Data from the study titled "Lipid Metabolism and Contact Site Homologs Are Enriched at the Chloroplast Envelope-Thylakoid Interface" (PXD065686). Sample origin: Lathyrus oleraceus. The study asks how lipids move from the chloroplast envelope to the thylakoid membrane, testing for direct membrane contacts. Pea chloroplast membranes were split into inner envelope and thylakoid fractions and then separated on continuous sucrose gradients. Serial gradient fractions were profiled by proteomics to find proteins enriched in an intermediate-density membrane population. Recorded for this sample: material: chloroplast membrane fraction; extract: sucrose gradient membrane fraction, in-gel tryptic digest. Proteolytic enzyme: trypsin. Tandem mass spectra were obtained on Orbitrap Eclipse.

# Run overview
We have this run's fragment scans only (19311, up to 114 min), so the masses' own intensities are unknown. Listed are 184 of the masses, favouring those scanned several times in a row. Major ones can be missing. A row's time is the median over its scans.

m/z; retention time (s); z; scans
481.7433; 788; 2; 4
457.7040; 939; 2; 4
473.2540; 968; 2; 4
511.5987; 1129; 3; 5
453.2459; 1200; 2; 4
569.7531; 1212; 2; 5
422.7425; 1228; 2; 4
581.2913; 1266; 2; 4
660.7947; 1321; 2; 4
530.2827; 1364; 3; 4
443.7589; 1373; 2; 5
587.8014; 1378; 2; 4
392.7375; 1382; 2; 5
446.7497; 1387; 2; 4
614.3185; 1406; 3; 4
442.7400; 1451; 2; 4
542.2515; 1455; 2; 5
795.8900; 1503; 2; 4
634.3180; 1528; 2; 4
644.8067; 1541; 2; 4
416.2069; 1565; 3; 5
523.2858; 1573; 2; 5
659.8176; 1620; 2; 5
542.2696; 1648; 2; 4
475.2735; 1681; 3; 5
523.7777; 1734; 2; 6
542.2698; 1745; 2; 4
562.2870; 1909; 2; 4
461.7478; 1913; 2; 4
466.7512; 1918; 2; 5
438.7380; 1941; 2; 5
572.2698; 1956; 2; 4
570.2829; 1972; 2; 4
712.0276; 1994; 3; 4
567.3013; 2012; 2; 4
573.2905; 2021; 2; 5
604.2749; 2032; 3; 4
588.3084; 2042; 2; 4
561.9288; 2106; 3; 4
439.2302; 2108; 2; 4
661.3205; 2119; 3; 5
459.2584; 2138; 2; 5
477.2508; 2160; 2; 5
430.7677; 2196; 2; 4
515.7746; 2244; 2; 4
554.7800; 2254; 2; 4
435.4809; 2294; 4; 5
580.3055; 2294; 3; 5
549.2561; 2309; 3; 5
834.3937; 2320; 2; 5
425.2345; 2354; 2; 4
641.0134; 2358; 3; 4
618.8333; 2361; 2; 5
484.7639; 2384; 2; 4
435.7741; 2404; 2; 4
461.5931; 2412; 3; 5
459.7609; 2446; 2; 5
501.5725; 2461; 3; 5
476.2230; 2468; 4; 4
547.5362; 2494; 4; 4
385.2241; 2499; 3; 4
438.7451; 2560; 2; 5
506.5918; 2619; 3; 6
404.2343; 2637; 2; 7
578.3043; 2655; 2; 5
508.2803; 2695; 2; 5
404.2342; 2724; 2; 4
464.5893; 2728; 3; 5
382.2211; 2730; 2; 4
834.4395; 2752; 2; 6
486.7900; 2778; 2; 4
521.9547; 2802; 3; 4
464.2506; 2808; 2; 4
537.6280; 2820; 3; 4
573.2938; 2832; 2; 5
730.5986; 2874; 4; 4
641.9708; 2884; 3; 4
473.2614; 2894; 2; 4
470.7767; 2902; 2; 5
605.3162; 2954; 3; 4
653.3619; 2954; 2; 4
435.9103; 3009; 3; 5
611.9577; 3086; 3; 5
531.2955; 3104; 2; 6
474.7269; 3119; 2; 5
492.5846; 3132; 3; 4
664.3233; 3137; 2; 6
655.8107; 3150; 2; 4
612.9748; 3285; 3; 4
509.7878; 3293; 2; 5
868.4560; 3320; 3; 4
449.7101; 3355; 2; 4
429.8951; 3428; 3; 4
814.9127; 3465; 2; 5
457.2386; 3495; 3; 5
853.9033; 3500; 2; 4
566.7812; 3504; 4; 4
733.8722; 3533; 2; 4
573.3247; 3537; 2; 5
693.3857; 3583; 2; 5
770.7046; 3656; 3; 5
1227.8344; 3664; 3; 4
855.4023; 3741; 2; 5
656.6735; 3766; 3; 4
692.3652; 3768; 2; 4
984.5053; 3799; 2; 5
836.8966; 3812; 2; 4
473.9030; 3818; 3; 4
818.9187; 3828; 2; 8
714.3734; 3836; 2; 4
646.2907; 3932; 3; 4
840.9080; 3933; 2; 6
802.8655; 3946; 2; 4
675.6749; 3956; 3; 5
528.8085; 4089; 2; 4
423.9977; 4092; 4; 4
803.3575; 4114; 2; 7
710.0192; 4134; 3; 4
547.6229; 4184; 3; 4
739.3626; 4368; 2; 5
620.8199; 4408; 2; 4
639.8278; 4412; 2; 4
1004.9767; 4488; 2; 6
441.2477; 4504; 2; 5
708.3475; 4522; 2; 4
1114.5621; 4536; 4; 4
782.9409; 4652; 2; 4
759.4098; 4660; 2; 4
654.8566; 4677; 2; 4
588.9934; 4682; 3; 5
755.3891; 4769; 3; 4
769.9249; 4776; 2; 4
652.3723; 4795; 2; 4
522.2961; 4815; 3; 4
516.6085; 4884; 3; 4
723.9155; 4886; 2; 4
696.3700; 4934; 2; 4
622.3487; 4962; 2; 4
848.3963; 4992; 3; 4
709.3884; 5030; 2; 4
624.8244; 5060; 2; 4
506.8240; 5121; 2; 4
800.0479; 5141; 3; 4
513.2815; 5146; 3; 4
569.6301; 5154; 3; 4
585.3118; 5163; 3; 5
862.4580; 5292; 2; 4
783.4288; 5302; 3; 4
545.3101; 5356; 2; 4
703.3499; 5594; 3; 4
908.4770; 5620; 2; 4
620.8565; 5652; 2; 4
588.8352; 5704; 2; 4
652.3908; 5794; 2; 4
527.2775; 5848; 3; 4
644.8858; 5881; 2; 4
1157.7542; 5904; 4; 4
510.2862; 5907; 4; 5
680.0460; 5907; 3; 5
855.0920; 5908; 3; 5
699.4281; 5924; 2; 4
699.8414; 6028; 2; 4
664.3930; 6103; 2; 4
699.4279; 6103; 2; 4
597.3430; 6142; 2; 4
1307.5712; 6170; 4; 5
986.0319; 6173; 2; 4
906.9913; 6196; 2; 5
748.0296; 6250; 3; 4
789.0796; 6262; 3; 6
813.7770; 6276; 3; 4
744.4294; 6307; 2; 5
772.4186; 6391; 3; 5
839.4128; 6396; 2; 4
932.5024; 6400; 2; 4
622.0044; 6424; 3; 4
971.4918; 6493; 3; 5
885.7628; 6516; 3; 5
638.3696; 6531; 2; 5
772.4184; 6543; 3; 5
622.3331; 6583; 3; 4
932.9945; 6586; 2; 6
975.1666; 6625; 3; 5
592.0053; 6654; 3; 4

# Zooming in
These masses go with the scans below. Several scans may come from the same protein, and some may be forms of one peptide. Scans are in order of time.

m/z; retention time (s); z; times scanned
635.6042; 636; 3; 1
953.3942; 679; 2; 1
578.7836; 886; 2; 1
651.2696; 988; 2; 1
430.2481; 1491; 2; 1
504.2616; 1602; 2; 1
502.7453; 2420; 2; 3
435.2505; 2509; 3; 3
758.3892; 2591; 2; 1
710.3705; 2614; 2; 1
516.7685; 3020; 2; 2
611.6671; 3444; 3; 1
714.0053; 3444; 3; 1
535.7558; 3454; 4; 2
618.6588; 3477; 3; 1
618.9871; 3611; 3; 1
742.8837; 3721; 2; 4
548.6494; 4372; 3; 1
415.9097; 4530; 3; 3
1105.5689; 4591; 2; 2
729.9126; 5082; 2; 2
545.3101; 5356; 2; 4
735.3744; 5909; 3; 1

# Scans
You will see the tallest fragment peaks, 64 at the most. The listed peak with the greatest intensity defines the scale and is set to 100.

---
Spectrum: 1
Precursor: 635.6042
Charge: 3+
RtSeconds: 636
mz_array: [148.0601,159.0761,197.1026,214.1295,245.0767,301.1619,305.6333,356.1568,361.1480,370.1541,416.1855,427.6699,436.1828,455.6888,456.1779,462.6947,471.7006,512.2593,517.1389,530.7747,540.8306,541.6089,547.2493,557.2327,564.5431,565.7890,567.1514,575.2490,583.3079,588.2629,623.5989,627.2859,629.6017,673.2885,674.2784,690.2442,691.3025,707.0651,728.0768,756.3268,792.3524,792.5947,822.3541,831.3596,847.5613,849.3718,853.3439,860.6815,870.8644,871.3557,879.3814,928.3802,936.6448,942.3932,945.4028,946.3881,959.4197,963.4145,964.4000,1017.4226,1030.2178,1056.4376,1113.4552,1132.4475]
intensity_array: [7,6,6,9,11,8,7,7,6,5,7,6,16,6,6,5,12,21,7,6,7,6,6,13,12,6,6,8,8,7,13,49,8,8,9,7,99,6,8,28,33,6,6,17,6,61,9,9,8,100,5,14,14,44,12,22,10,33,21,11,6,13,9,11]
Call: GRSPNDEDANGTGSRENE
Confidence in the match: very high, 99%
From: Uncharacterized protein (KIW84_064789, A0A9D4WFA7)
Peak labels: y1 = 148.06; int(GT) = 159.08; b2-NH3 = 197.10; b2 = 214.13; y2-NH3 = 245.08; b3 = 301.16; b6-NH3^2+ = 305.63; b7-NH3^2+ = 370.15; y8-H2O^2+ = 416.19; b8-NH3^2+ = 427.67; b8^2+ = 436.18; b9-H2O^2+ = 462.69; b9^2+ = 471.70; b5 = 512.26; y4 = 547.25; b11^2+ = 557.23; y11^2+ = 575.25; b6 = 627.29; p-H2O^3+ = 629.60; y6-H2O = 673.29; y6-NH3 = 674.28; y6 = 691.30; b7 = 756.33; y7 = 792.35; b16^2+ = 822.35; y8-H2O = 831.36; y8 = 849.37; b8-H2O = 853.34; b17-NH3^2+ = 870.86; b8 = 871.36; b17^2+ = 879.38; b9 = 942.39; y9-H2O = 945.40; y9-NH3 = 946.39; y9 = 963.41; y10-NH3 = 1017.42; b10 = 1056.44; b11 = 1113.46; y11-NH3 = 1132.45

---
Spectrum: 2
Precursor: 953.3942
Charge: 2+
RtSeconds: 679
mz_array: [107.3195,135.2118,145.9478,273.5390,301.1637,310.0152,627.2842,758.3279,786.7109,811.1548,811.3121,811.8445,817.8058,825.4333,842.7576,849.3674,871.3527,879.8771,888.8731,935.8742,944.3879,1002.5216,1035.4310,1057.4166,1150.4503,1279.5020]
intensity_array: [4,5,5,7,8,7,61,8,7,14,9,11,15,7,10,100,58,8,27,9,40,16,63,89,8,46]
Against scan 1, this peptide measures about 0.98 Da heavier. The peaks in common include scan 1's b3, b6, b8 and y8. Shifted by that mass: scan 1's b10 to 1057.42.
Call: GRSPNDEDAN(+0.98)GTGSRENE
Confidence in the match: high, 90%
From: Uncharacterized protein (KIW84_064789, A0A9D4WFA7)
Peak labels: b3 = 301.16; b6 = 627.28; b15^2+ = 758.33; y8 = 849.37; b8 = 871.35; p-H2O^2+ = 944.39; y10 = 1035.43; b10 = 1057.42; y11 = 1150.45; y12 = 1279.50

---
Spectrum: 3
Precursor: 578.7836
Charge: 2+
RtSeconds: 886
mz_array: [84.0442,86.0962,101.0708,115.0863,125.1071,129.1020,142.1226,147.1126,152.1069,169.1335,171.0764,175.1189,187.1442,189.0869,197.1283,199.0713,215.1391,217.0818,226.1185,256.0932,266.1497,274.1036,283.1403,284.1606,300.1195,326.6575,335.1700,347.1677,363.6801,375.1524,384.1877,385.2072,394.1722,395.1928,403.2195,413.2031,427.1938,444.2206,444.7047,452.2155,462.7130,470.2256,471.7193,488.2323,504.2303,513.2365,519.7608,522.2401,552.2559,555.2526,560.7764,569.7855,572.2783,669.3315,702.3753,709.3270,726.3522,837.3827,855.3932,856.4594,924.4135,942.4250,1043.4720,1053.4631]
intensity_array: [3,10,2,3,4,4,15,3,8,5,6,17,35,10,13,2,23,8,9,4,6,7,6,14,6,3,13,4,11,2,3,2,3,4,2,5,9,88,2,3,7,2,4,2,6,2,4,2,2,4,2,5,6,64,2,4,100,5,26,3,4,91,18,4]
Call: LTSEGPQPGDR
Confidence in the match: very high, 99%
From: ALBINO3-like protein 1 (KIW84_052808, A0A9D4WQV0)
Peak labels: imm. E-H2O = 84.04; imm. L/I = 86.10; imm. Q = 101.07; int(TS-H2O) = 171.08; y1 = 175.12; a2 = 187.14; int(TS) = 189.09; b2-H2O = 197.13; int(SE-H2O) = 199.07; b2 = 215.14; int(SE) = 217.08; int(PQ) = 226.12; int(SEG-H2O) = 256.09; int(SEG) = 274.10; int(GPQ) = 283.14; b3-H2O = 284.16; y6-NH3^2+ = 326.66; y6^2+ = 335.17; y3 = 347.17; y7^2+ = 363.68; int(TSEG) = 375.15; b4-H2O = 413.20; y4-NH3 = 427.19; y4 = 444.22; y9-H2O^2+ = 462.71; b5-H2O = 470.23; y9^2+ = 471.72; b5 = 488.23; y10-H2O^2+ = 513.24; y10^2+ = 522.24; y5-NH3 = 555.25; y5 = 572.28; y6 = 669.33; y7-NH3 = 709.33; y7 = 726.35; y8-H2O = 837.38; y8 = 855.39; y9-H2O = 924.41; y9 = 942.43; y10 = 1043.47

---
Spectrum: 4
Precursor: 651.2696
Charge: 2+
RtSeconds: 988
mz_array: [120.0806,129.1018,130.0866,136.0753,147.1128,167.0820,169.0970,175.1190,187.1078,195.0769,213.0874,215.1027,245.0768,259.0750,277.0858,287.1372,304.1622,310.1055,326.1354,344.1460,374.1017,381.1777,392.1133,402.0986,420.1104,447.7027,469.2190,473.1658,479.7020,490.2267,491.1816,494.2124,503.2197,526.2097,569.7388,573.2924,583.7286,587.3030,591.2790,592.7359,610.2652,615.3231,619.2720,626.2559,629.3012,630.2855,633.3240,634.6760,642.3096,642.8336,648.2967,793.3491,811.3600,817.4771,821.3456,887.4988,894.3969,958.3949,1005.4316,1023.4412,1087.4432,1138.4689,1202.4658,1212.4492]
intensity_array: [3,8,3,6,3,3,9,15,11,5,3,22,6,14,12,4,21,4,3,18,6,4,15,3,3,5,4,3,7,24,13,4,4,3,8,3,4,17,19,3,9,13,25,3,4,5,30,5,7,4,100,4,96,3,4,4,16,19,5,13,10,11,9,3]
Call: VDEM(+15.99)YGTGEER
Confidence in the match: very high, 99%
From: Thioredoxin domain-containing protein (KIW84_031585, A0A9D4XQW7)
Peak labels: imm. Y = 136.08; y1 = 175.12; a2 = 187.11; b2 = 215.10; int(DE) = 245.08; int(EM(+15.99)-H2O) = 259.08; int(EM(+15.99)) = 277.09; y2-NH3 = 287.14; y2 = 304.16; b3-H2O = 326.14; b3 = 344.15; int(DEM(+15.99)-H2O) = 374.10; int(DEM(+15.99)) = 392.11; y8-CH4SO^2+ = 447.70; y8^2+ = 479.70; y4 = 490.23; b4 = 491.18; y5 = 591.28; y10-H2O^2+ = 592.74; p-CH4SO^2+ = 619.27; y6-H2O = 630.29; y6 = 648.30; y7-H2O = 793.35; y7 = 811.36; y8-CH4SO = 894.40; y8 = 958.39; y9-CH4SO = 1023.44; y9 = 1087.44; y10-CH4SO = 1138.47; y10 = 1202.47

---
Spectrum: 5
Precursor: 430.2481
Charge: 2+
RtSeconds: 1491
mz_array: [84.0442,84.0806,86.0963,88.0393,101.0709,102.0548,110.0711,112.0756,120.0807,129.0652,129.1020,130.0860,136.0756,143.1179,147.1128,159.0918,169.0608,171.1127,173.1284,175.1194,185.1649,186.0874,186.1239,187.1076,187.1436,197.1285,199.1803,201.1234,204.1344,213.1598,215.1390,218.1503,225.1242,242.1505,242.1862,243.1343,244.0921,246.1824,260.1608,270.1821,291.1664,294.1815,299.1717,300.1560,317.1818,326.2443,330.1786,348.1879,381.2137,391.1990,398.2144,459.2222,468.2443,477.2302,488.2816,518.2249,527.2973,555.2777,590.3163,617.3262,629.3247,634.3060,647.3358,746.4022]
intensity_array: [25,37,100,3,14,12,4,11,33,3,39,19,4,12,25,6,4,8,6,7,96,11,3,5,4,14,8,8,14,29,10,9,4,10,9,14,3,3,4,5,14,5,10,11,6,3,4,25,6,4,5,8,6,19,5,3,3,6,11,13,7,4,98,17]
Call: LVGLEGSGK
Confidence in the match: very high, 99%
From: Fungal lipase-like domain-containing protein (KIW84_046151, A0A9D4XMC4)
Peak labels: imm. E-H2O = 84.04; imm. K-NH3 = 84.08; imm. L/I = 86.10; imm. E = 102.05; y1-H2O = 129.10; y1-NH3 = 130.09; int(GL-CO) = 143.12; y1 = 147.11; int(GL) = 171.11; a2 = 185.16; y2-H2O = 186.12; y2-NH3 = 187.11; y2 = 204.13; b2 = 213.16; int(LE-CO) = 215.14; int(LE-H2O) = 225.12; a3 = 242.19; int(LE) = 243.13; b3 = 270.18; y3 = 291.17; int(GLE) = 300.16; y4-H2O = 330.18; y4 = 348.19; y5-H2O = 459.22; y5 = 477.23; y6 = 590.32; y7-H2O = 629.32; y7 = 647.34; y8 = 746.40
Likely co-fragmented peptide: FKDVDESSSFK (3+), giving y2 = 294.18; y3 = 381.21; b3 = 391.20; y4 = 468.24; y5 = 555.28

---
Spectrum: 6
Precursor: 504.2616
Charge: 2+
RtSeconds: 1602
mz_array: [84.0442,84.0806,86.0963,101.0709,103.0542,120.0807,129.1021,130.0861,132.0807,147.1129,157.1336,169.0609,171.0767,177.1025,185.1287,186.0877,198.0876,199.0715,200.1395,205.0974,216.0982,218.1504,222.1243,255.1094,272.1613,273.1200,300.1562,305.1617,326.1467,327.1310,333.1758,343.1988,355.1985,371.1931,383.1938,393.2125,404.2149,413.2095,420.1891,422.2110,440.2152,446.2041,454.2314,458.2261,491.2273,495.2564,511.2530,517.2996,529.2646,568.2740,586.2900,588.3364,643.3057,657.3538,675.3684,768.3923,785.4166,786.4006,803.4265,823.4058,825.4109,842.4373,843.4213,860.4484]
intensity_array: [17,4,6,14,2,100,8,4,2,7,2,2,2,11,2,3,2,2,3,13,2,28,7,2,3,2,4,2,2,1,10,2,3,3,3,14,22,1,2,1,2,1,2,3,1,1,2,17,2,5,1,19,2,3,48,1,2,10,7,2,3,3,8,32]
Call: FGQSALADAK
Confidence in the match: very high, 99%
From: Protein NLRC3 (KIW84_023345, A0A9D4YDX6)
Peak labels: imm. Q-NH3 = 84.04; imm. K-NH3 = 84.08; imm. L/I = 86.10; imm. Q = 101.07; imm. F = 120.08; y1-H2O = 129.10; y1-NH3 = 130.09; y1 = 147.11; int(AL-CO) = 157.13; a2 = 177.10; int(AL) = 185.13; int(GQ) = 186.09; int(QS-H2O) = 198.09; y2-H2O = 200.14; b2 = 205.10; int(QS) = 216.10; y2 = 218.15; int(GQS-H2O) = 255.11; int(SAL) = 272.16; int(GQS) = 273.12; int(LAD) = 300.16; a3 = 305.16; y3 = 333.18; int(SALA) = 343.20; int(ALAD) = 371.19; y8-H2O^2+ = 393.21; y4 = 404.21; b4 = 420.19; y9-NH3^2+ = 422.21; b5 = 491.23; p-H2O^2+ = 495.26; y5 = 517.30; y6 = 588.34; y7-H2O = 657.35; y7 = 675.37; y8-H2O = 785.42; y8-NH3 = 786.40; y8 = 803.43; y9-H2O = 842.44; y9-NH3 = 843.42; y9 = 860.45

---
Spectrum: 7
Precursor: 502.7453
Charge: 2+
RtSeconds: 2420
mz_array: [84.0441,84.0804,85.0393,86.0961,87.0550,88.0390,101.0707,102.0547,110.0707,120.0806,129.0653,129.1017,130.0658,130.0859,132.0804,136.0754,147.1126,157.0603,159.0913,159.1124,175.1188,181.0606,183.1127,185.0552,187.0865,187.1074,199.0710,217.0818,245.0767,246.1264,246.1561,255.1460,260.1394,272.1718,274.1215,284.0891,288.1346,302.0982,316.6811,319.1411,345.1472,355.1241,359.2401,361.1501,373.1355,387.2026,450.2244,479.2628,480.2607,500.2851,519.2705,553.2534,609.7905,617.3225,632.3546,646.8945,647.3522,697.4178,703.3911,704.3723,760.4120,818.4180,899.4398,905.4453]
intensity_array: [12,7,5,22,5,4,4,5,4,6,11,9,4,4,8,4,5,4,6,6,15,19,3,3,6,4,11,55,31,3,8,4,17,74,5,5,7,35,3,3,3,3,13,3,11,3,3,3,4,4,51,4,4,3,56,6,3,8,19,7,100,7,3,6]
Call: DEGALC(+57.02)LAR
Confidence in the match: very high, 99%
From: Protein NLRC3 (KIW84_023345, A0A9D4YDX6)
Peak labels: imm. E-H2O = 84.04; imm. L/I = 86.10; a1 = 88.04; int(GA-CO) = 101.07; imm. E = 102.05; int(GA) = 129.07; y1 = 175.12; a2 = 217.08; b2 = 245.08; int(LC(+57.02)-CO) = 246.13; y2 = 246.16; y4^2+ = 260.14; int(LC(+57.02)) = 274.12; b3-H2O = 284.09; b3 = 302.10; y5^2+ = 316.68; b4-H2O = 355.12; y3 = 359.24; b4 = 373.14; y4 = 519.27; y5 = 632.35; y6 = 703.39; y7 = 760.41

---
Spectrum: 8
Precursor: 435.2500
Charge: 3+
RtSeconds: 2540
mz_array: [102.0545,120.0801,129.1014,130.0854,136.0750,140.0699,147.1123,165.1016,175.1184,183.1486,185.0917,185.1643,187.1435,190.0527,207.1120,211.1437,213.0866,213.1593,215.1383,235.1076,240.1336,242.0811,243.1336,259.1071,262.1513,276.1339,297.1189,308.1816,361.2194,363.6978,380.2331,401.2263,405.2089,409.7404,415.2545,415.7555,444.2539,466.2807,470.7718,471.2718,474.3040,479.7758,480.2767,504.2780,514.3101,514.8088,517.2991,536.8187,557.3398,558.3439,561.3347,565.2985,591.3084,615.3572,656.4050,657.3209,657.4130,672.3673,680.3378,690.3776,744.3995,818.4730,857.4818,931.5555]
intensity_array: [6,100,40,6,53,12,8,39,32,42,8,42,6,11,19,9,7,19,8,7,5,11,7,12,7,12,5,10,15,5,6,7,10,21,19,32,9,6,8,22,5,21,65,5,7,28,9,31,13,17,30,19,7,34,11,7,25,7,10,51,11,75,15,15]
Call: FQPIKESIVSR
Confidence in the match: very high, 99%
From: Thiamine thiazole synthase, chloroplastic (THI1, A0A9D4WFD5)
Peak labels: imm. E = 102.05; imm. F = 120.08; y1 = 175.12; b2-NH3 = 259.11; y2 = 262.15; b2 = 276.13; y3 = 361.22; b6-NH3^2+ = 363.70; y7-NH3^2+ = 401.23; y7^2+ = 409.74; y8^2+ = 466.28; y4 = 474.30; y9^2+ = 514.81; y5 = 561.33; y6-H2O = 672.37; y6 = 690.38; y7 = 818.47; y8 = 931.56

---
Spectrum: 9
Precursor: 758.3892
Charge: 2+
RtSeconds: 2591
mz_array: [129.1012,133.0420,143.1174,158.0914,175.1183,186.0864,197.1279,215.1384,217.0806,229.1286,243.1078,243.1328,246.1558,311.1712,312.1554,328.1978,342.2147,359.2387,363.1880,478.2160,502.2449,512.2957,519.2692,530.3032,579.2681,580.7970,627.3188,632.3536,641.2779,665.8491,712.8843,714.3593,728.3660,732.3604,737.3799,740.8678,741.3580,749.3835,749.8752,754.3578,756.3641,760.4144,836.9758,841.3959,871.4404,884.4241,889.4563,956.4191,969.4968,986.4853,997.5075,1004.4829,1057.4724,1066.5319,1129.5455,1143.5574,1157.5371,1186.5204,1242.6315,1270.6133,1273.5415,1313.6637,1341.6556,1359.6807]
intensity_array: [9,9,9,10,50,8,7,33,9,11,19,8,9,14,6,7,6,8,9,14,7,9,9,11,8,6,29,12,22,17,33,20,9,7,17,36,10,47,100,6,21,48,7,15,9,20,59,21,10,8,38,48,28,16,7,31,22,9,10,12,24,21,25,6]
Relative to scan 7, the neutral mass is about 511.29 Da heavier. Shared peaks include scan 7's y1, y2, y3, y4, y5 and y7. Shifted by that mass: that scan's b2 to 756.36 (b7 here), b4 to 884.42 (b9 here).
Call: ANGLRDEGALC(+57.02)LAR
Confidence in the match: very high, 99%
From: Protein NLRC3 (KIW84_023345, A0A9D4YDX6)
Peak labels: imm. C(cam) = 133.04; a2 = 158.09; y1 = 175.12; b2 = 186.09; y2-NH3 = 229.13; b3 = 243.11; y2 = 246.16; y3-NH3 = 342.21; y3 = 359.24; y4-NH3 = 502.24; b5 = 512.30; y4 = 519.27; b11^2+ = 579.27; y10^2+ = 580.80; b6 = 627.32; y5 = 632.35; y12^2+ = 665.85; y13-NH3^2+ = 714.36; a7 = 728.37; p-H2O^2+ = 749.38; p-NH3^2+ = 749.88; b7 = 756.36; y7 = 760.41; y8-H2O = 871.44; b9 = 884.42; y8 = 889.46; y9-H2O = 986.49; b10 = 997.51; y9 = 1004.48; a11 = 1129.55; y10-NH3 = 1143.56; b11 = 1157.54; a12 = 1242.63; b12 = 1270.61; y12-NH3 = 1313.66; b13 = 1341.66
Likely co-fragmented peptide: ELSETDSIYDSEK (2+), giving b2 = 243.13; y3 = 363.19; y4 = 478.22; y5 = 641.28; y6 = 754.36; y7 = 841.40; y8 = 956.42; y9 = 1057.47; y11 = 1273.54

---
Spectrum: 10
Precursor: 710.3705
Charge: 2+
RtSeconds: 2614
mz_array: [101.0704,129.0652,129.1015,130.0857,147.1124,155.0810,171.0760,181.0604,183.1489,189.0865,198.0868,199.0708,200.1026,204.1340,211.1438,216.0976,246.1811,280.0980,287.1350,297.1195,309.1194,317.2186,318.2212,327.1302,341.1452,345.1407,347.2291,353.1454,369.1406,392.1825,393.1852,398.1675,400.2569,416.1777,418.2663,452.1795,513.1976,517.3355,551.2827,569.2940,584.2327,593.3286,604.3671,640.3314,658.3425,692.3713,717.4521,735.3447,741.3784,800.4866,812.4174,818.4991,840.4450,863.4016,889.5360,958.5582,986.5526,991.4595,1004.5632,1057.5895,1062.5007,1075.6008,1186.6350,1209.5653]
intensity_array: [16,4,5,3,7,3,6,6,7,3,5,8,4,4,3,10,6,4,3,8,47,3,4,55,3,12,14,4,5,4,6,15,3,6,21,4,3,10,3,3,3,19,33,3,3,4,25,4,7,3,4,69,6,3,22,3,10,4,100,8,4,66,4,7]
Call: ESQAN(+0.98)ATLSVATVK
Confidence in the match: very high, 99%
From: Protein NLRC3 (KIW84_023345, A0A9D4YDX6)
Peak labels: imm. Q = 101.07; y1-H2O = 129.10; y1-NH3 = 130.09; y1 = 147.11; a2 = 189.09; int(SQ-H2O) = 198.09; b2-H2O = 199.07; int(QA) = 200.10; int(SQ) = 216.10; y2 = 246.18; int(SQA) = 287.14; b3-H2O = 327.13; b3 = 345.14; y3 = 347.23; b4-H2O = 398.17; y4-H2O = 400.26; b4 = 416.18; y4 = 418.27; b5-H2O = 513.20; y5 = 517.34; b6-H2O = 584.23; y12-H2O^2+ = 593.33; y6 = 604.37; y7 = 717.45; y8-H2O = 800.49; y8 = 818.50; y9 = 889.54; y10-H2O = 986.55; y10 = 1004.56; y11-H2O = 1057.59; y11 = 1075.60; y12-NH3 = 1186.64

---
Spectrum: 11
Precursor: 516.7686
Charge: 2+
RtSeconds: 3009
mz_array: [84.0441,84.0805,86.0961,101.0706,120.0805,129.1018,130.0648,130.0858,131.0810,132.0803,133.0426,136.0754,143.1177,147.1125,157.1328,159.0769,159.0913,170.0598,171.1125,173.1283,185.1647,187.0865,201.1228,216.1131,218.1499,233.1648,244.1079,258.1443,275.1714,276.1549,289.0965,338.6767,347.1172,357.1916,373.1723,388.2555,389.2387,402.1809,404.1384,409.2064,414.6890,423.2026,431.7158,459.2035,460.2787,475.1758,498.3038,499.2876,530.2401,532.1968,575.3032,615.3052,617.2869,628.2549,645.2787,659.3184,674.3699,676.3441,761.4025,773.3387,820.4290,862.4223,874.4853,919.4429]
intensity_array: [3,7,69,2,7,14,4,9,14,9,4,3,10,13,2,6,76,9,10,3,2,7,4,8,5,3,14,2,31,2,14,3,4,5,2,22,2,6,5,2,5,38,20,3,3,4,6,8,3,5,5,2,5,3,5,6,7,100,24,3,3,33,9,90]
Call: LGWC(+57.02)QIGAK
Confidence in the match: very high, 99%
From: Protein NLRC3 (KIW84_023345, A0A9D4YDX6)
Peak labels: imm. Q-NH3 = 84.04; imm. K-NH3 = 84.08; imm. L/I = 86.10; imm. Q = 101.07; y1-H2O = 129.10; y1-NH3 = 130.09; imm. C(cam) = 133.04; a2 = 143.12; y1 = 147.11; imm. W = 159.09; b2 = 171.11; y2-NH3 = 201.12; int(GW-CO) = 216.11; y2 = 218.15; int(GW) = 244.11; y3-NH3 = 258.14; y3 = 275.17; int(C(+57.02)Q) = 289.10; y6^2+ = 338.68; int(WC(+57.02)) = 347.12; b3 = 357.19; y4 = 388.26; int(C(+57.02)QI) = 402.18; int(GWC(+57.02)) = 404.14; y7-NH3^2+ = 423.20; y7^2+ = 431.72; int(C(+57.02)QIG) = 459.20; int(WC(+57.02)Q) = 475.18; y5-NH3 = 499.29; int(GWC(+57.02)Q) = 532.20; a5 = 617.29; b5-NH3 = 628.25; b5 = 645.28; y6-NH3 = 659.32; y6 = 676.34; y7 = 862.42; y8 = 919.44
Likely co-fragmented peptide: SALSVDALEK (2+), giving b2 = 159.08; y2 = 276.15; y3 = 389.24; y4 = 460.28; y5 = 575.30; y6 = 674.37; y7 = 761.40; y8 = 874.49

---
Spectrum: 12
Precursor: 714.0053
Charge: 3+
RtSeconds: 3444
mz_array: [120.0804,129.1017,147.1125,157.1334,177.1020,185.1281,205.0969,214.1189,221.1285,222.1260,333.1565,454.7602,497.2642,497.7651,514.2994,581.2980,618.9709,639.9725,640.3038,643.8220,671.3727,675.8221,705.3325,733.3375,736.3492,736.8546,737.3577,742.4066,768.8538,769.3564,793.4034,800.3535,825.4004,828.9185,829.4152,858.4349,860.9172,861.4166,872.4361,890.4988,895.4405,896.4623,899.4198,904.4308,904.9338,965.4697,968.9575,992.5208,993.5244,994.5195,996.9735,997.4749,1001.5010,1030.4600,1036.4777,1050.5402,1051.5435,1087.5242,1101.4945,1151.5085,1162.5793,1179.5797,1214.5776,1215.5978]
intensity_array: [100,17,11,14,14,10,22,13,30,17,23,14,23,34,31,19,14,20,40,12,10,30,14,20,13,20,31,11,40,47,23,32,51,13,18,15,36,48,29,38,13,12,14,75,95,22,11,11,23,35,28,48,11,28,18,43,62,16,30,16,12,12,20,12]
Call: FGQSALADAKDHVFEM(+15.99)TEK
Confidence in the match: very high, 99%
From: Protein NLRC3 (KIW84_023345, A0A9D4YDX6)
Peak labels: imm. F = 120.08; y1-H2O = 129.10; y1 = 147.11; a2 = 177.10; b2 = 205.10; b3 = 333.16; y10^2+ = 640.30; y11-CH4SO^2+ = 643.82; y11^2+ = 675.82; y12^2+ = 733.34; y6-CH4SO = 736.35; y13-CH4SO^2+ = 736.85; y13-CH4SO^2+ M+1 = 737.36; y13^2+ = 768.85; y13^2+ M+1 = 769.36; y14-CH4SO^2+ = 793.40; y6 = 800.35; y14^2+ = 825.40; y15-CH4SO^2+ = 828.92; y15-CH4SO^2+ M+1 = 829.42; y15^2+ = 860.92; b9 = 861.42; y16-CH4SO^2+ = 872.44; y7 = 899.42; y16^2+ = 904.43; y16^2+ M+1 = 904.93; y18^2+ = 996.97; y18^2+ M+1 = 997.47; y8 = 1036.48; y9 = 1151.51; y10-CH4SO = 1215.60

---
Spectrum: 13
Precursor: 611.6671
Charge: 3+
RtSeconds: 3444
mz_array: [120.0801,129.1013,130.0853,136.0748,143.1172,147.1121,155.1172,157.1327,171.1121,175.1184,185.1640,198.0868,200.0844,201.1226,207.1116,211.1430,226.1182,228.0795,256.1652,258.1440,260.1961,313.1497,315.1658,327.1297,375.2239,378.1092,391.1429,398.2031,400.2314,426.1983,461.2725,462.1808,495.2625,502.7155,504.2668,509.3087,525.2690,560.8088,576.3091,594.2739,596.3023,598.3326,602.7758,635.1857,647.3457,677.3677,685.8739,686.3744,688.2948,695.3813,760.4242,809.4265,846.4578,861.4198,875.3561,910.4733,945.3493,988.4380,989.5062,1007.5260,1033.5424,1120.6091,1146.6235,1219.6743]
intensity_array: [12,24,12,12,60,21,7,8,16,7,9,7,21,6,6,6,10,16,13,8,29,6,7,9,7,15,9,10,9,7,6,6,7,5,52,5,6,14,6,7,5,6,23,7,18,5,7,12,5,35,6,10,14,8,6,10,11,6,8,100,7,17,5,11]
Call: GLEGTGVVLPTNPHSNLK
Confidence in the match: very high, 99%
From: Thioredoxin domain-containing protein (KIW84_031585, A0A9D4XQW7)
Peak labels: y1-H2O = 129.10; y1-NH3 = 130.09; a2 = 143.12; y1 = 147.11; b2 = 171.11; int(LP) = 211.14; int(GVV) = 256.17; int(TGV) = 258.14; y2 = 260.20; int(PTN) = 313.15; int(SNL) = 315.17; y4 = 461.27; y9-H2O^2+ = 495.26; y9^2+ = 504.27; y10^2+ = 560.81; b7-H2O = 596.30; y5 = 598.33; y6-H2O = 677.37; y6 = 695.38; y7 = 809.43; y8 = 910.47; y9-H2O = 989.51; y9 = 1007.53; y10 = 1120.61; y11 = 1219.67

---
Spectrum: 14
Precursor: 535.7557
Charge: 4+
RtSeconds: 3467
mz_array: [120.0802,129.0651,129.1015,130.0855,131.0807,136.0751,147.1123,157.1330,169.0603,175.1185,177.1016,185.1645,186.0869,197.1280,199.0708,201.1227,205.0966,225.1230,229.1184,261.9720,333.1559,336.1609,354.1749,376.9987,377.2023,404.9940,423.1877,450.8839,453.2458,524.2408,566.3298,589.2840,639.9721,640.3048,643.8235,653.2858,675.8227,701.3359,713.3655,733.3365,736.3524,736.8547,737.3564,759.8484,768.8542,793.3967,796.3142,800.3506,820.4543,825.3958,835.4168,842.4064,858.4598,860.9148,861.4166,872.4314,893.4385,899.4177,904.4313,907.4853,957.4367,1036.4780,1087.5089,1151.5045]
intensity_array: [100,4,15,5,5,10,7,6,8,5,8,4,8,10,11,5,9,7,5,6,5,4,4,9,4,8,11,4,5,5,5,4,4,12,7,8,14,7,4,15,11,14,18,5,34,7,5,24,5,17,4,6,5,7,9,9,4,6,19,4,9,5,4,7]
The same neutral mass as scan 12, in a different charge state and at about the same time. Shared peaks include that scan's y9, y10^2+, y11^2+, y12^2+, y13^2+, y14^2+, y15^2+ and y16^2+.
Call: FGQSALADAKDHVFEM(+15.99)TEK
Confidence in the match: very high, 99%
From: Protein NLRC3 (KIW84_023345, A0A9D4YDX6)
Peak labels: imm. F = 120.08; y1-H2O = 129.10; y1-NH3 = 130.09; y1 = 147.11; a2 = 177.10; int(GQ) = 186.09; b2 = 205.10; b3 = 333.16; y3 = 377.20; y11^3+ = 450.88; y4 = 524.24; y5-CH4SO = 589.28; y10^2+ = 640.30; y11-CH4SO^2+ = 643.82; y5 = 653.29; y11^2+ = 675.82; y12-CH4SO^2+ = 701.34; y12^2+ = 733.34; y6-CH4SO = 736.35; y13-CH4SO^2+ = 736.85; y13-CH4SO^2+ M+1 = 737.36; y13-H2O^2+ = 759.85; y13^2+ = 768.85; y14-CH4SO^2+ = 793.40; y6 = 800.35; y14^2+ = 825.40; y7-CH4SO = 835.42; y15^2+ = 860.91; b9 = 861.42; y16-CH4SO^2+ = 872.43; y7 = 899.42; y16^2+ = 904.43; y8 = 1036.48; b11-NH3 = 1087.51; y9 = 1151.50

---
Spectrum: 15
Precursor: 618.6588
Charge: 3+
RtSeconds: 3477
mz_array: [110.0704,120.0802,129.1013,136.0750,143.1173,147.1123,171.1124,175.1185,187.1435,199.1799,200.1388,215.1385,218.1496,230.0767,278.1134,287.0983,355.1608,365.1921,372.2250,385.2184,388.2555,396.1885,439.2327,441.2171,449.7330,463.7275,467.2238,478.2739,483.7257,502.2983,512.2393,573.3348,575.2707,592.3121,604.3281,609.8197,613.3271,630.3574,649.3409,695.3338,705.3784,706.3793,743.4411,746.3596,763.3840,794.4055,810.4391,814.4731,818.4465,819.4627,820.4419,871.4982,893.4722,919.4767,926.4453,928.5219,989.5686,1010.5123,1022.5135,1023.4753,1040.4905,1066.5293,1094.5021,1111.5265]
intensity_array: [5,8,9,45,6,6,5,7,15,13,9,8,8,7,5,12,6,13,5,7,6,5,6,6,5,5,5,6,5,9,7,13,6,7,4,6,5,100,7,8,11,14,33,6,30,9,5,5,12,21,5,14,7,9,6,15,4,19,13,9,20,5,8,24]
Call: NIHLNGNYGGALGANGLAK
Confidence in the match: very high, 99%
From: Protein NLRC3 (KIW84_023345, A0A9D4YDX6)
Peak labels: imm. H = 110.07; y1-H2O = 129.10; imm. Y = 136.08; int(LG-CO) = 143.12; y1 = 147.11; int(LG) = 171.11; a2 = 200.14; y2 = 218.15; int(NY) = 278.11; b3 = 365.19; y8^2+ = 372.23; y4 = 388.26; b8^2+ = 463.73; b4 = 478.27; b9-NH3^2+ = 483.73; y5 = 502.30; b10-NH3^2+ = 512.24; y6 = 573.33; y7-NH3 = 613.33; y7 = 630.36; b6 = 649.34; y8 = 743.44; b7-NH3 = 746.36; b7 = 763.38; y9 = 814.47; y10 = 871.50; b8 = 926.45; y11 = 928.52; b10 = 1040.49; b11-NH3 = 1094.50; b11 = 1111.53

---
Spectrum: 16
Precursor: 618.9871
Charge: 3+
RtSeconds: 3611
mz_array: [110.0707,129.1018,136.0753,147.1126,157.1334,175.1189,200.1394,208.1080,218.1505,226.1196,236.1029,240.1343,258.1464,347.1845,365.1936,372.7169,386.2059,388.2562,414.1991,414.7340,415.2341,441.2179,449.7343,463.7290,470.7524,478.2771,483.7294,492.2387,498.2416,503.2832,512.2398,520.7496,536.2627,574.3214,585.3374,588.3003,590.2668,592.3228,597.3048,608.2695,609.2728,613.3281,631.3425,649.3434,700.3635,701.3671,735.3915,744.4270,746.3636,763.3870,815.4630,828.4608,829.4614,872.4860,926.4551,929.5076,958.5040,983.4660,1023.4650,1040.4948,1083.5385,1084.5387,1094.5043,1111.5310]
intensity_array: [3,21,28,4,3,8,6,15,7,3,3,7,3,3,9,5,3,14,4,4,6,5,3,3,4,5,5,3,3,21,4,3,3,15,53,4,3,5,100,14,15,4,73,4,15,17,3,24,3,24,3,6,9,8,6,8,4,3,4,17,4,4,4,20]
Relative to scan 15, the neutral mass is about 0.98 Da heavier. Shared peaks include scan 15's b7, b8, b8^2+, b10, b11, y1, y2 and y4. Moved by the same mass, divided by the ion's charge: that scan's y5 to 503.28, y6 to 574.32, y7 to 631.34, y8 to 744.43, y8^2+ to 372.72.
Call: NIHLNGNYGGALGAN(+0.98)GLAK
Confidence in the match: very high, 99%
From: Protein NLRC3 (KIW84_023345, A0A9D4YDX6)
Peak labels: imm. H = 110.07; y1-H2O = 129.10; imm. Y = 136.08; y1 = 147.11; a2 = 200.14; y2 = 218.15; b3-H2O = 347.18; b3 = 365.19; y8^2+ = 372.72; y4 = 388.26; b8^2+ = 463.73; b4 = 478.28; b9-NH3^2+ = 483.73; b9^2+ = 492.24; y5 = 503.28; b10-NH3^2+ = 512.24; b10^2+ = 520.75; y6 = 574.32; b5 = 592.32; y7 = 631.34; b6 = 649.34; a7 = 735.39; y8 = 744.43; b7-NH3 = 746.36; b7 = 763.39; y9 = 815.46; y10 = 872.49; b8 = 926.46; y11 = 929.51; b9 = 983.47; b10-NH3 = 1023.47; b10 = 1040.49; a11 = 1083.54; a11 M+1 = 1084.54; b11-NH3 = 1094.50; b11 = 1111.53

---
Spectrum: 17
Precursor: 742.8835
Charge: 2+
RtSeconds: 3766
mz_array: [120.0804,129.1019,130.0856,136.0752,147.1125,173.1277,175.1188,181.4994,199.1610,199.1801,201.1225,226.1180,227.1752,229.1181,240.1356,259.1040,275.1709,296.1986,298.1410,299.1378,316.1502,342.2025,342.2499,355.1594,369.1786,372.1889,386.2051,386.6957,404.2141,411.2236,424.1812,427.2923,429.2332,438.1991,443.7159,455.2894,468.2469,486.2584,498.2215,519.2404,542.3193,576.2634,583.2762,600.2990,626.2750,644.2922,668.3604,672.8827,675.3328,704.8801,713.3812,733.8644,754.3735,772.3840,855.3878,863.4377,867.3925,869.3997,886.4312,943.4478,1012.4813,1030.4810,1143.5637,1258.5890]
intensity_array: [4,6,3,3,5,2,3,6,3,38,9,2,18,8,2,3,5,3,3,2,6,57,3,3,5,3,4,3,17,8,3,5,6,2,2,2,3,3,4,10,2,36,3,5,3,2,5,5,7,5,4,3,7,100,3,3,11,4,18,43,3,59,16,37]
Call: ILDLSGNPVGDEGAK
Confidence in the match: very high, 99%
From: Protein NLRC3 (KIW84_023345, A0A9D4YDX6)
Peak labels: y1-H2O = 129.10; y1-NH3 = 130.09; y1 = 147.11; a2 = 199.18; y2-NH3 = 201.12; b2 = 227.18; int(LD) = 229.12; int(SGN) = 259.10; y3 = 275.17; int(DLS-H2O) = 298.14; int(DLS) = 316.15; b3 = 342.20; int(PVGD) = 369.18; int(LSGN) = 372.19; y4-H2O = 386.21; y8^2+ = 386.70; y4 = 404.21; a4 = 427.29; int(LDLS) = 429.23; y9^2+ = 443.72; b4 = 455.29; int(PVGDE) = 498.22; y5 = 519.24; b5 = 542.32; y6 = 576.26; y7 = 675.33; b7 = 713.38; y8-H2O = 754.37; y8 = 772.38; y9-NH3 = 869.40; y9 = 886.43; y10 = 943.45; y11 = 1030.48; y12 = 1143.56; y13 = 1258.59

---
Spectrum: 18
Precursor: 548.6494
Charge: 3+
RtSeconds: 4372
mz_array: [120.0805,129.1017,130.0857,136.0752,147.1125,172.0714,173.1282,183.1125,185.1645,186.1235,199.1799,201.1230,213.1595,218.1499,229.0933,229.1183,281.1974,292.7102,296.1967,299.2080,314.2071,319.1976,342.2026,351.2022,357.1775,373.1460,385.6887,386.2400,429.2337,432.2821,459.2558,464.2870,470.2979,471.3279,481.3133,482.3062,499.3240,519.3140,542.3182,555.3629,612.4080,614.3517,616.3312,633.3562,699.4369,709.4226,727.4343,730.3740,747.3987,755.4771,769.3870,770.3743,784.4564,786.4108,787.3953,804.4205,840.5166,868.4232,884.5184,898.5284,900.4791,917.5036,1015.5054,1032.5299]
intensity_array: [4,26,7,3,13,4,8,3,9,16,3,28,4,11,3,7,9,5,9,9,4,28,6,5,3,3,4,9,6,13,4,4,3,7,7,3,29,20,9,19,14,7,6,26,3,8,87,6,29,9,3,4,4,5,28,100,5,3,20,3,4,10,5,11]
Call: GKLSLLDIGNNSLTAK
Confidence in the match: very high, 99%
From: Protein NLRC3 (KIW84_023345, A0A9D4YDX6)
Peak labels: y1-H2O = 129.10; y1-NH3 = 130.09; y1 = 147.11; int(GN) = 172.07; b2 = 186.12; y2-NH3 = 201.12; y2 = 218.15; int(NN) = 229.09; int(LD) = 229.12; b3-H2O = 281.20; int(LSL-H2O) = 296.20; b3 = 299.21; int(LSL) = 314.21; y3 = 319.20; int(GNNS) = 373.15; b4 = 386.24; int(SLLD) = 429.23; y4 = 432.28; y9^2+ = 459.26; a5 = 471.33; b5-H2O = 481.31; b5 = 499.32; y5 = 519.31; b6 = 612.41; y6-NH3 = 616.33; y6 = 633.36; a7 = 699.44; b7-H2O = 709.42; b7 = 727.43; y7-NH3 = 730.37; y7 = 747.40; y8-H2O = 786.41; y8-NH3 = 787.40; y8 = 804.42; b8 = 840.52; y9-NH3 = 900.48; y9 = 917.50; y10-NH3 = 1015.51; y10 = 1032.53
Likely co-fragmented peptide: VLETVPGLLR (2+), giving b2 = 213.16; b3 = 342.20; b5 = 542.32; y5 = 555.36; y7 = 755.48; y8 = 884.52

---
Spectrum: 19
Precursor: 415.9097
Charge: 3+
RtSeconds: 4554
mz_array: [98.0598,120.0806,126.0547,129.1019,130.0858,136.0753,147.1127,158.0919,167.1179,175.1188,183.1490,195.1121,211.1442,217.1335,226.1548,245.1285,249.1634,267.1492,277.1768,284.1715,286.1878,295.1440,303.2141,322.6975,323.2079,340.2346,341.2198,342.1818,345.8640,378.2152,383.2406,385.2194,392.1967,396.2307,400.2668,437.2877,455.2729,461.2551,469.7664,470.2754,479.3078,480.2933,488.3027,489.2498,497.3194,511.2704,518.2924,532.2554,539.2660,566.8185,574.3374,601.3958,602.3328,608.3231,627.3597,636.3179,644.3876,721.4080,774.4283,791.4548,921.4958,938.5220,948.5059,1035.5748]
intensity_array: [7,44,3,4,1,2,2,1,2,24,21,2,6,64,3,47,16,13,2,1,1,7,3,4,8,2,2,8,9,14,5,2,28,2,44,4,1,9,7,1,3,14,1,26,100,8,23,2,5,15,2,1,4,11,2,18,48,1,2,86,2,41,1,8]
Call: LPPFFFPPKR
Confidence in the match: very high, 99%
From: Uncharacterized protein (KIW84_064789, A0A9D4WFA7)
Peak labels: imm. F = 120.08; y1-NH3 = 158.09; int(PP-CO) = 167.12; y1 = 175.12; a2 = 183.15; int(PP) = 195.11; b2 = 211.14; int(PF-CO) = 217.13; int(PK) = 226.15; int(PF) = 245.13; y4^2+ = 249.16; int(FF-CO) = 267.15; y2-NH3 = 286.19; int(FF) = 295.14; y2 = 303.21; y5^2+ = 322.70; int(PPK) = 323.21; int(PPF) = 342.18; y8^3+ = 345.86; y9^3+ = 378.22; y3-NH3 = 383.24; int(PFF) = 392.20; y6^2+ = 396.23; y3 = 400.27; y7-NH3^2+ = 461.26; y7^2+ = 469.77; int(FPPK) = 470.28; y4-H2O = 479.31; y4-NH3 = 480.29; int(PPFF) = 489.25; y4 = 497.32; y8^2+ = 518.29; int(PFFF) = 539.27; y9^2+ = 566.82; a5 = 574.34; b5 = 602.33; y5-NH3 = 627.36; int(PPFFF) = 636.32; y5 = 644.39; y6-NH3 = 774.43; y6 = 791.45; y7-NH3 = 921.50; y7 = 938.52; y8 = 1035.57

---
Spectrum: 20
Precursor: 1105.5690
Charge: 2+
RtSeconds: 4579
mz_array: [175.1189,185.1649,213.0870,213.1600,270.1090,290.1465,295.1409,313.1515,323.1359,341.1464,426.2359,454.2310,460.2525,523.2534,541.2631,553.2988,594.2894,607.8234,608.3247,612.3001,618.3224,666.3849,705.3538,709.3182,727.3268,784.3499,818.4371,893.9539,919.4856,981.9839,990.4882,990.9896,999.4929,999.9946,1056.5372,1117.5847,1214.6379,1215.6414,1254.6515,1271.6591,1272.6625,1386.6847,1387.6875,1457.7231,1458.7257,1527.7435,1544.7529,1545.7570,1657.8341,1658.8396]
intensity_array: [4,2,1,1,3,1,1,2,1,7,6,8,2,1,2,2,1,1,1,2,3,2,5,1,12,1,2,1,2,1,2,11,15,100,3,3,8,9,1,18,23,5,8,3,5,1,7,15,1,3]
Call: no confident match

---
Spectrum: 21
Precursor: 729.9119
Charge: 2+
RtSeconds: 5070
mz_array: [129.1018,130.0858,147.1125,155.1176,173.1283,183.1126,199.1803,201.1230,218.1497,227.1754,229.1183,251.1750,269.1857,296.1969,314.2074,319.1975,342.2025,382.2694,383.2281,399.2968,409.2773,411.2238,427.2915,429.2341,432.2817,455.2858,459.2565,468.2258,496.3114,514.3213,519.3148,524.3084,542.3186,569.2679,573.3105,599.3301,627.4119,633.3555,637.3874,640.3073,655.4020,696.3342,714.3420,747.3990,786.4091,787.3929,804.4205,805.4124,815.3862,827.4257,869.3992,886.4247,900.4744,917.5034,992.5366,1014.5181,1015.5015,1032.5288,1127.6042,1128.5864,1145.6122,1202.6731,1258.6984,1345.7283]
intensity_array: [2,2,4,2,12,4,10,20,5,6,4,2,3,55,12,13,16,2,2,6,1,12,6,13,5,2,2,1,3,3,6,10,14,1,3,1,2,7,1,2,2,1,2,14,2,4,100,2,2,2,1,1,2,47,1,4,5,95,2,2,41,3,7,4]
Relative to scan 18, the neutral mass is about 185.12 Da lighter. Shared peaks include scan 18's y4, y5, y6, y7, y8, y9, y9^2+ and y10. Moved by the same mass: that scan's b4 to 201.12 (b2 here), b5 to 314.21 (b3 here), b6 to 427.29 (b4 here), b7 to 542.32 (b5 here), b8 to 655.40 (b6 here).
Call: LSLLDIGNNSLTAK
Confidence in the match: very high, 99%
From: Protein NLRC3 (KIW84_023345, A0A9D4YDX6)
Peak labels: y1-H2O = 129.10; y1-NH3 = 130.09; y1 = 147.11; a2 = 173.13; b2-H2O = 183.11; int(LL-CO) = 199.18; b2 = 201.12; y2 = 218.15; int(LL) = 227.18; int(LD) = 229.12; b3-H2O = 296.20; b3 = 314.21; y3 = 319.20; int(LLD) = 342.20; a4 = 399.30; b4-H2O = 409.28; b4 = 427.29; int(SLLD) = 429.23; y4 = 432.28; int(LLDI) = 455.29; y9^2+ = 459.26; a5 = 514.32; y5 = 519.31; b5-H2O = 524.31; b5 = 542.32; y11^2+ = 573.31; a6 = 627.41; y6 = 633.36; b6-H2O = 637.39; b6 = 655.40; y7 = 747.40; y8-H2O = 786.41; y8-NH3 = 787.39; y8 = 804.42; y9-NH3 = 900.47; y9 = 917.50; y10-H2O = 1014.52; y10-NH3 = 1015.50; y10 = 1032.53; y11-H2O = 1127.60; y11-NH3 = 1128.59; y11 = 1145.61; y12 = 1258.70; y13 = 1345.73

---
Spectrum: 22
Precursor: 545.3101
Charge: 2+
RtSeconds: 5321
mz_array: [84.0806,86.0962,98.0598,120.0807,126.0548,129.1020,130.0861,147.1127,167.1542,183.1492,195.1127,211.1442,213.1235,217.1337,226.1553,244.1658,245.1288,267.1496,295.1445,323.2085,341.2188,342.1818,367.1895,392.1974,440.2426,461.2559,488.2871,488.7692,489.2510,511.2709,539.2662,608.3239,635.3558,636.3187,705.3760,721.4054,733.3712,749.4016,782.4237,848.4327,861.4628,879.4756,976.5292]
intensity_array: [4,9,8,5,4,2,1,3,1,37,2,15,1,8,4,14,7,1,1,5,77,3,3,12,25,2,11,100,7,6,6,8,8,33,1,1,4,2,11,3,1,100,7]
Compared with scan 19, this peptide measures about 156.10 Da lighter. Recurring here: scan 19's b2. Shifted by that mass: scan 19's y2 to 147.11 (y1 here), y3 to 244.17 (y2 here), y4 to 341.22 (y3 here), y5 to 488.29 (y4 here), y6 to 635.36 (y5 here).
Call: LPPFFFPPK
Confidence in the match: very high, 99%
From: Uncharacterized protein (KIW84_064789, A0A9D4WFA7)
Peak labels: imm. K-NH3 = 84.08; imm. L/I = 86.10; imm. F = 120.08; y1-H2O = 129.10; y1-NH3 = 130.09; y1 = 147.11; a2 = 183.15; int(PP) = 195.11; b2 = 211.14; int(PF-CO) = 217.13; y2-H2O = 226.16; y2 = 244.17; int(PF) = 245.13; int(FF-CO) = 267.15; int(FF) = 295.14; y3-H2O = 323.21; y3 = 341.22; int(PPF) = 342.18; int(PFF) = 392.20; y7^2+ = 440.24; y4 = 488.29; y8^2+ = 488.77; int(PPFF) = 489.25; int(PFFF) = 539.27; y5 = 635.36; int(PPFFF) = 636.32; a6 = 721.41; int(PPFFFP) = 733.37; b6 = 749.40; y6 = 782.42; y7 = 879.48; y8 = 976.53

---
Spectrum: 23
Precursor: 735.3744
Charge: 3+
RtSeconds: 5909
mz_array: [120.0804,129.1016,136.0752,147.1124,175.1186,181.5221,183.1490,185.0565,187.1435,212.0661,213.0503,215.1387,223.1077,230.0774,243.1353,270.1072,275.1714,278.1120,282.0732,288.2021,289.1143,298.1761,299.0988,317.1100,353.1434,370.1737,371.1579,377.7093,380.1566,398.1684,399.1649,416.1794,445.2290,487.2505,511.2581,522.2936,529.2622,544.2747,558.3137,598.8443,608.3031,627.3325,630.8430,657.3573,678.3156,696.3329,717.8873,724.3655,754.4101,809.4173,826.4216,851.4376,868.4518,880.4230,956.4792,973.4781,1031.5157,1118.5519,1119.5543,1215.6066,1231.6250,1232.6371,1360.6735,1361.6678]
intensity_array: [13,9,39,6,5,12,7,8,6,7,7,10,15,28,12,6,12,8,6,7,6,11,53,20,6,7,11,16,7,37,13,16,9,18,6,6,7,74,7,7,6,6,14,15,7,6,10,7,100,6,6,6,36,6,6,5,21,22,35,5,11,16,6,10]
Call: DNSVITTLELSYNPIGPDGAK
Confidence in the match: very high, 99%
From: Protein NLRC3 (KIW84_023345, A0A9D4YDX6)
Peak labels: y1-H2O = 129.10; imm. Y = 136.08; y1 = 147.11; int(IT-CO) = 187.14; b2-H2O = 212.07; b2-NH3 = 213.05; int(IT) = 215.14; b2 = 230.08; int(LE) = 243.14; int(GPD) = 270.11; y3 = 275.17; int(YN) = 278.11; a3 = 289.11; b3-H2O = 299.10; b3 = 317.11; y8^2+ = 377.71; b4-H2O = 398.17; b4 = 416.18; int(TTLE) = 445.23; y5 = 487.25; b5 = 529.26; y6 = 544.27; y7 = 657.36; y8 = 754.41; y9 = 868.45; b9 = 973.48; y10 = 1031.52; y11 = 1118.55; y12 = 1231.63; y12 M+1 = 1232.64; y13 = 1360.67

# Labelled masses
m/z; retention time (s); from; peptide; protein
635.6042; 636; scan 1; GRSPNDEDANGTGSRENE; Uncharacterized protein (A0A9D4WFA7)
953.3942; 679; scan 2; GRSPNDEDAN(+0.98)GTGSRENE; Uncharacterized protein (A0A9D4WFA7)
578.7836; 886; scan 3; LTSEGPQPGDR; ALBINO3-like protein 1 (A0A9D4WQV0)
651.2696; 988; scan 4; VDEM(+15.99)YGTGEER; Thioredoxin domain-containing protein (A0A9D4XQW7)
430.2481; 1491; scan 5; LVGLEGSGK; Fungal lipase-like domain-containing protein (A0A9D4XMC4)
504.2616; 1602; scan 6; FGQSALADAK; Protein NLRC3 (A0A9D4YDX6)
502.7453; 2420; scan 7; DEGALC(+57.02)LAR; Protein NLRC3 (A0A9D4YDX6)
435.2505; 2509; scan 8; FQPIKESIVSR; THI1
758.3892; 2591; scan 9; ANGLRDEGALC(+57.02)LAR; Protein NLRC3 (A0A9D4YDX6)
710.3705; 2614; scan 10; ESQAN(+0.98)ATLSVATVK; Protein NLRC3 (A0A9D4YDX6)
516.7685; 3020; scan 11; LGWC(+57.02)QIGAK; Protein NLRC3 (A0A9D4YDX6)
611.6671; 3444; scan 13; GLEGTGVVLPTNPHSNLK; Thioredoxin domain-containing protein (A0A9D4XQW7)
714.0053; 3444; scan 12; FGQSALADAKDHVFEM(+15.99)TEK; Protein NLRC3 (A0A9D4YDX6)
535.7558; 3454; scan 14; FGQSALADAKDHVFEM(+15.99)TEK; Protein NLRC3 (A0A9D4YDX6)
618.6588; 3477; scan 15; NIHLNGNYGGALGANGLAK; Protein NLRC3 (A0A9D4YDX6)
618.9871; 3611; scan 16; NIHLNGNYGGALGAN(+0.98)GLAK; Protein NLRC3 (A0A9D4YDX6)
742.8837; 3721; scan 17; ILDLSGNPVGDEGAK; Protein NLRC3 (A0A9D4YDX6)
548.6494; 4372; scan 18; GKLSLLDIGNNSLTAK; Protein NLRC3 (A0A9D4YDX6)
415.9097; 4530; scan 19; LPPFFFPPKR; Uncharacterized protein (A0A9D4WFA7)
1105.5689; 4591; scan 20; unassigned; -
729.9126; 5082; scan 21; LSLLDIGNNSLTAK; Protein NLRC3 (A0A9D4YDX6)
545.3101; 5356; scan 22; LPPFFFPPK; Uncharacterized protein (A0A9D4WFA7)
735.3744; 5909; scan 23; DNSVITTLELSYNPIGPDGAK; Protein NLRC3 (A0A9D4YDX6)

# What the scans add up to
- Scans 1, 2, 19 and 22: 3 peptides of Uncharacterized protein (KIW84_064789, A0A9D4WFA7). These scans cover residues 71-80 and 158-175 of its 175 residues.
- Scans 4 and 13: 2 peptides of Thioredoxin domain-containing protein (KIW84_031585, A0A9D4XQW7). These scans cover residues 25-42 and 125-135 of its 144 residues.
- Scans 6, 7, 9, 10, 11, 12, 14, 15, 16, 17, 18, 21 and 23: 11 peptides of Protein NLRC3 (KIW84_023345, A0A9D4YDX6). These scans cover residues 79-92, 234-248, 318-336, 371-386, 453-473, 490-498, 520-533 and 585-603 of its 609 residues.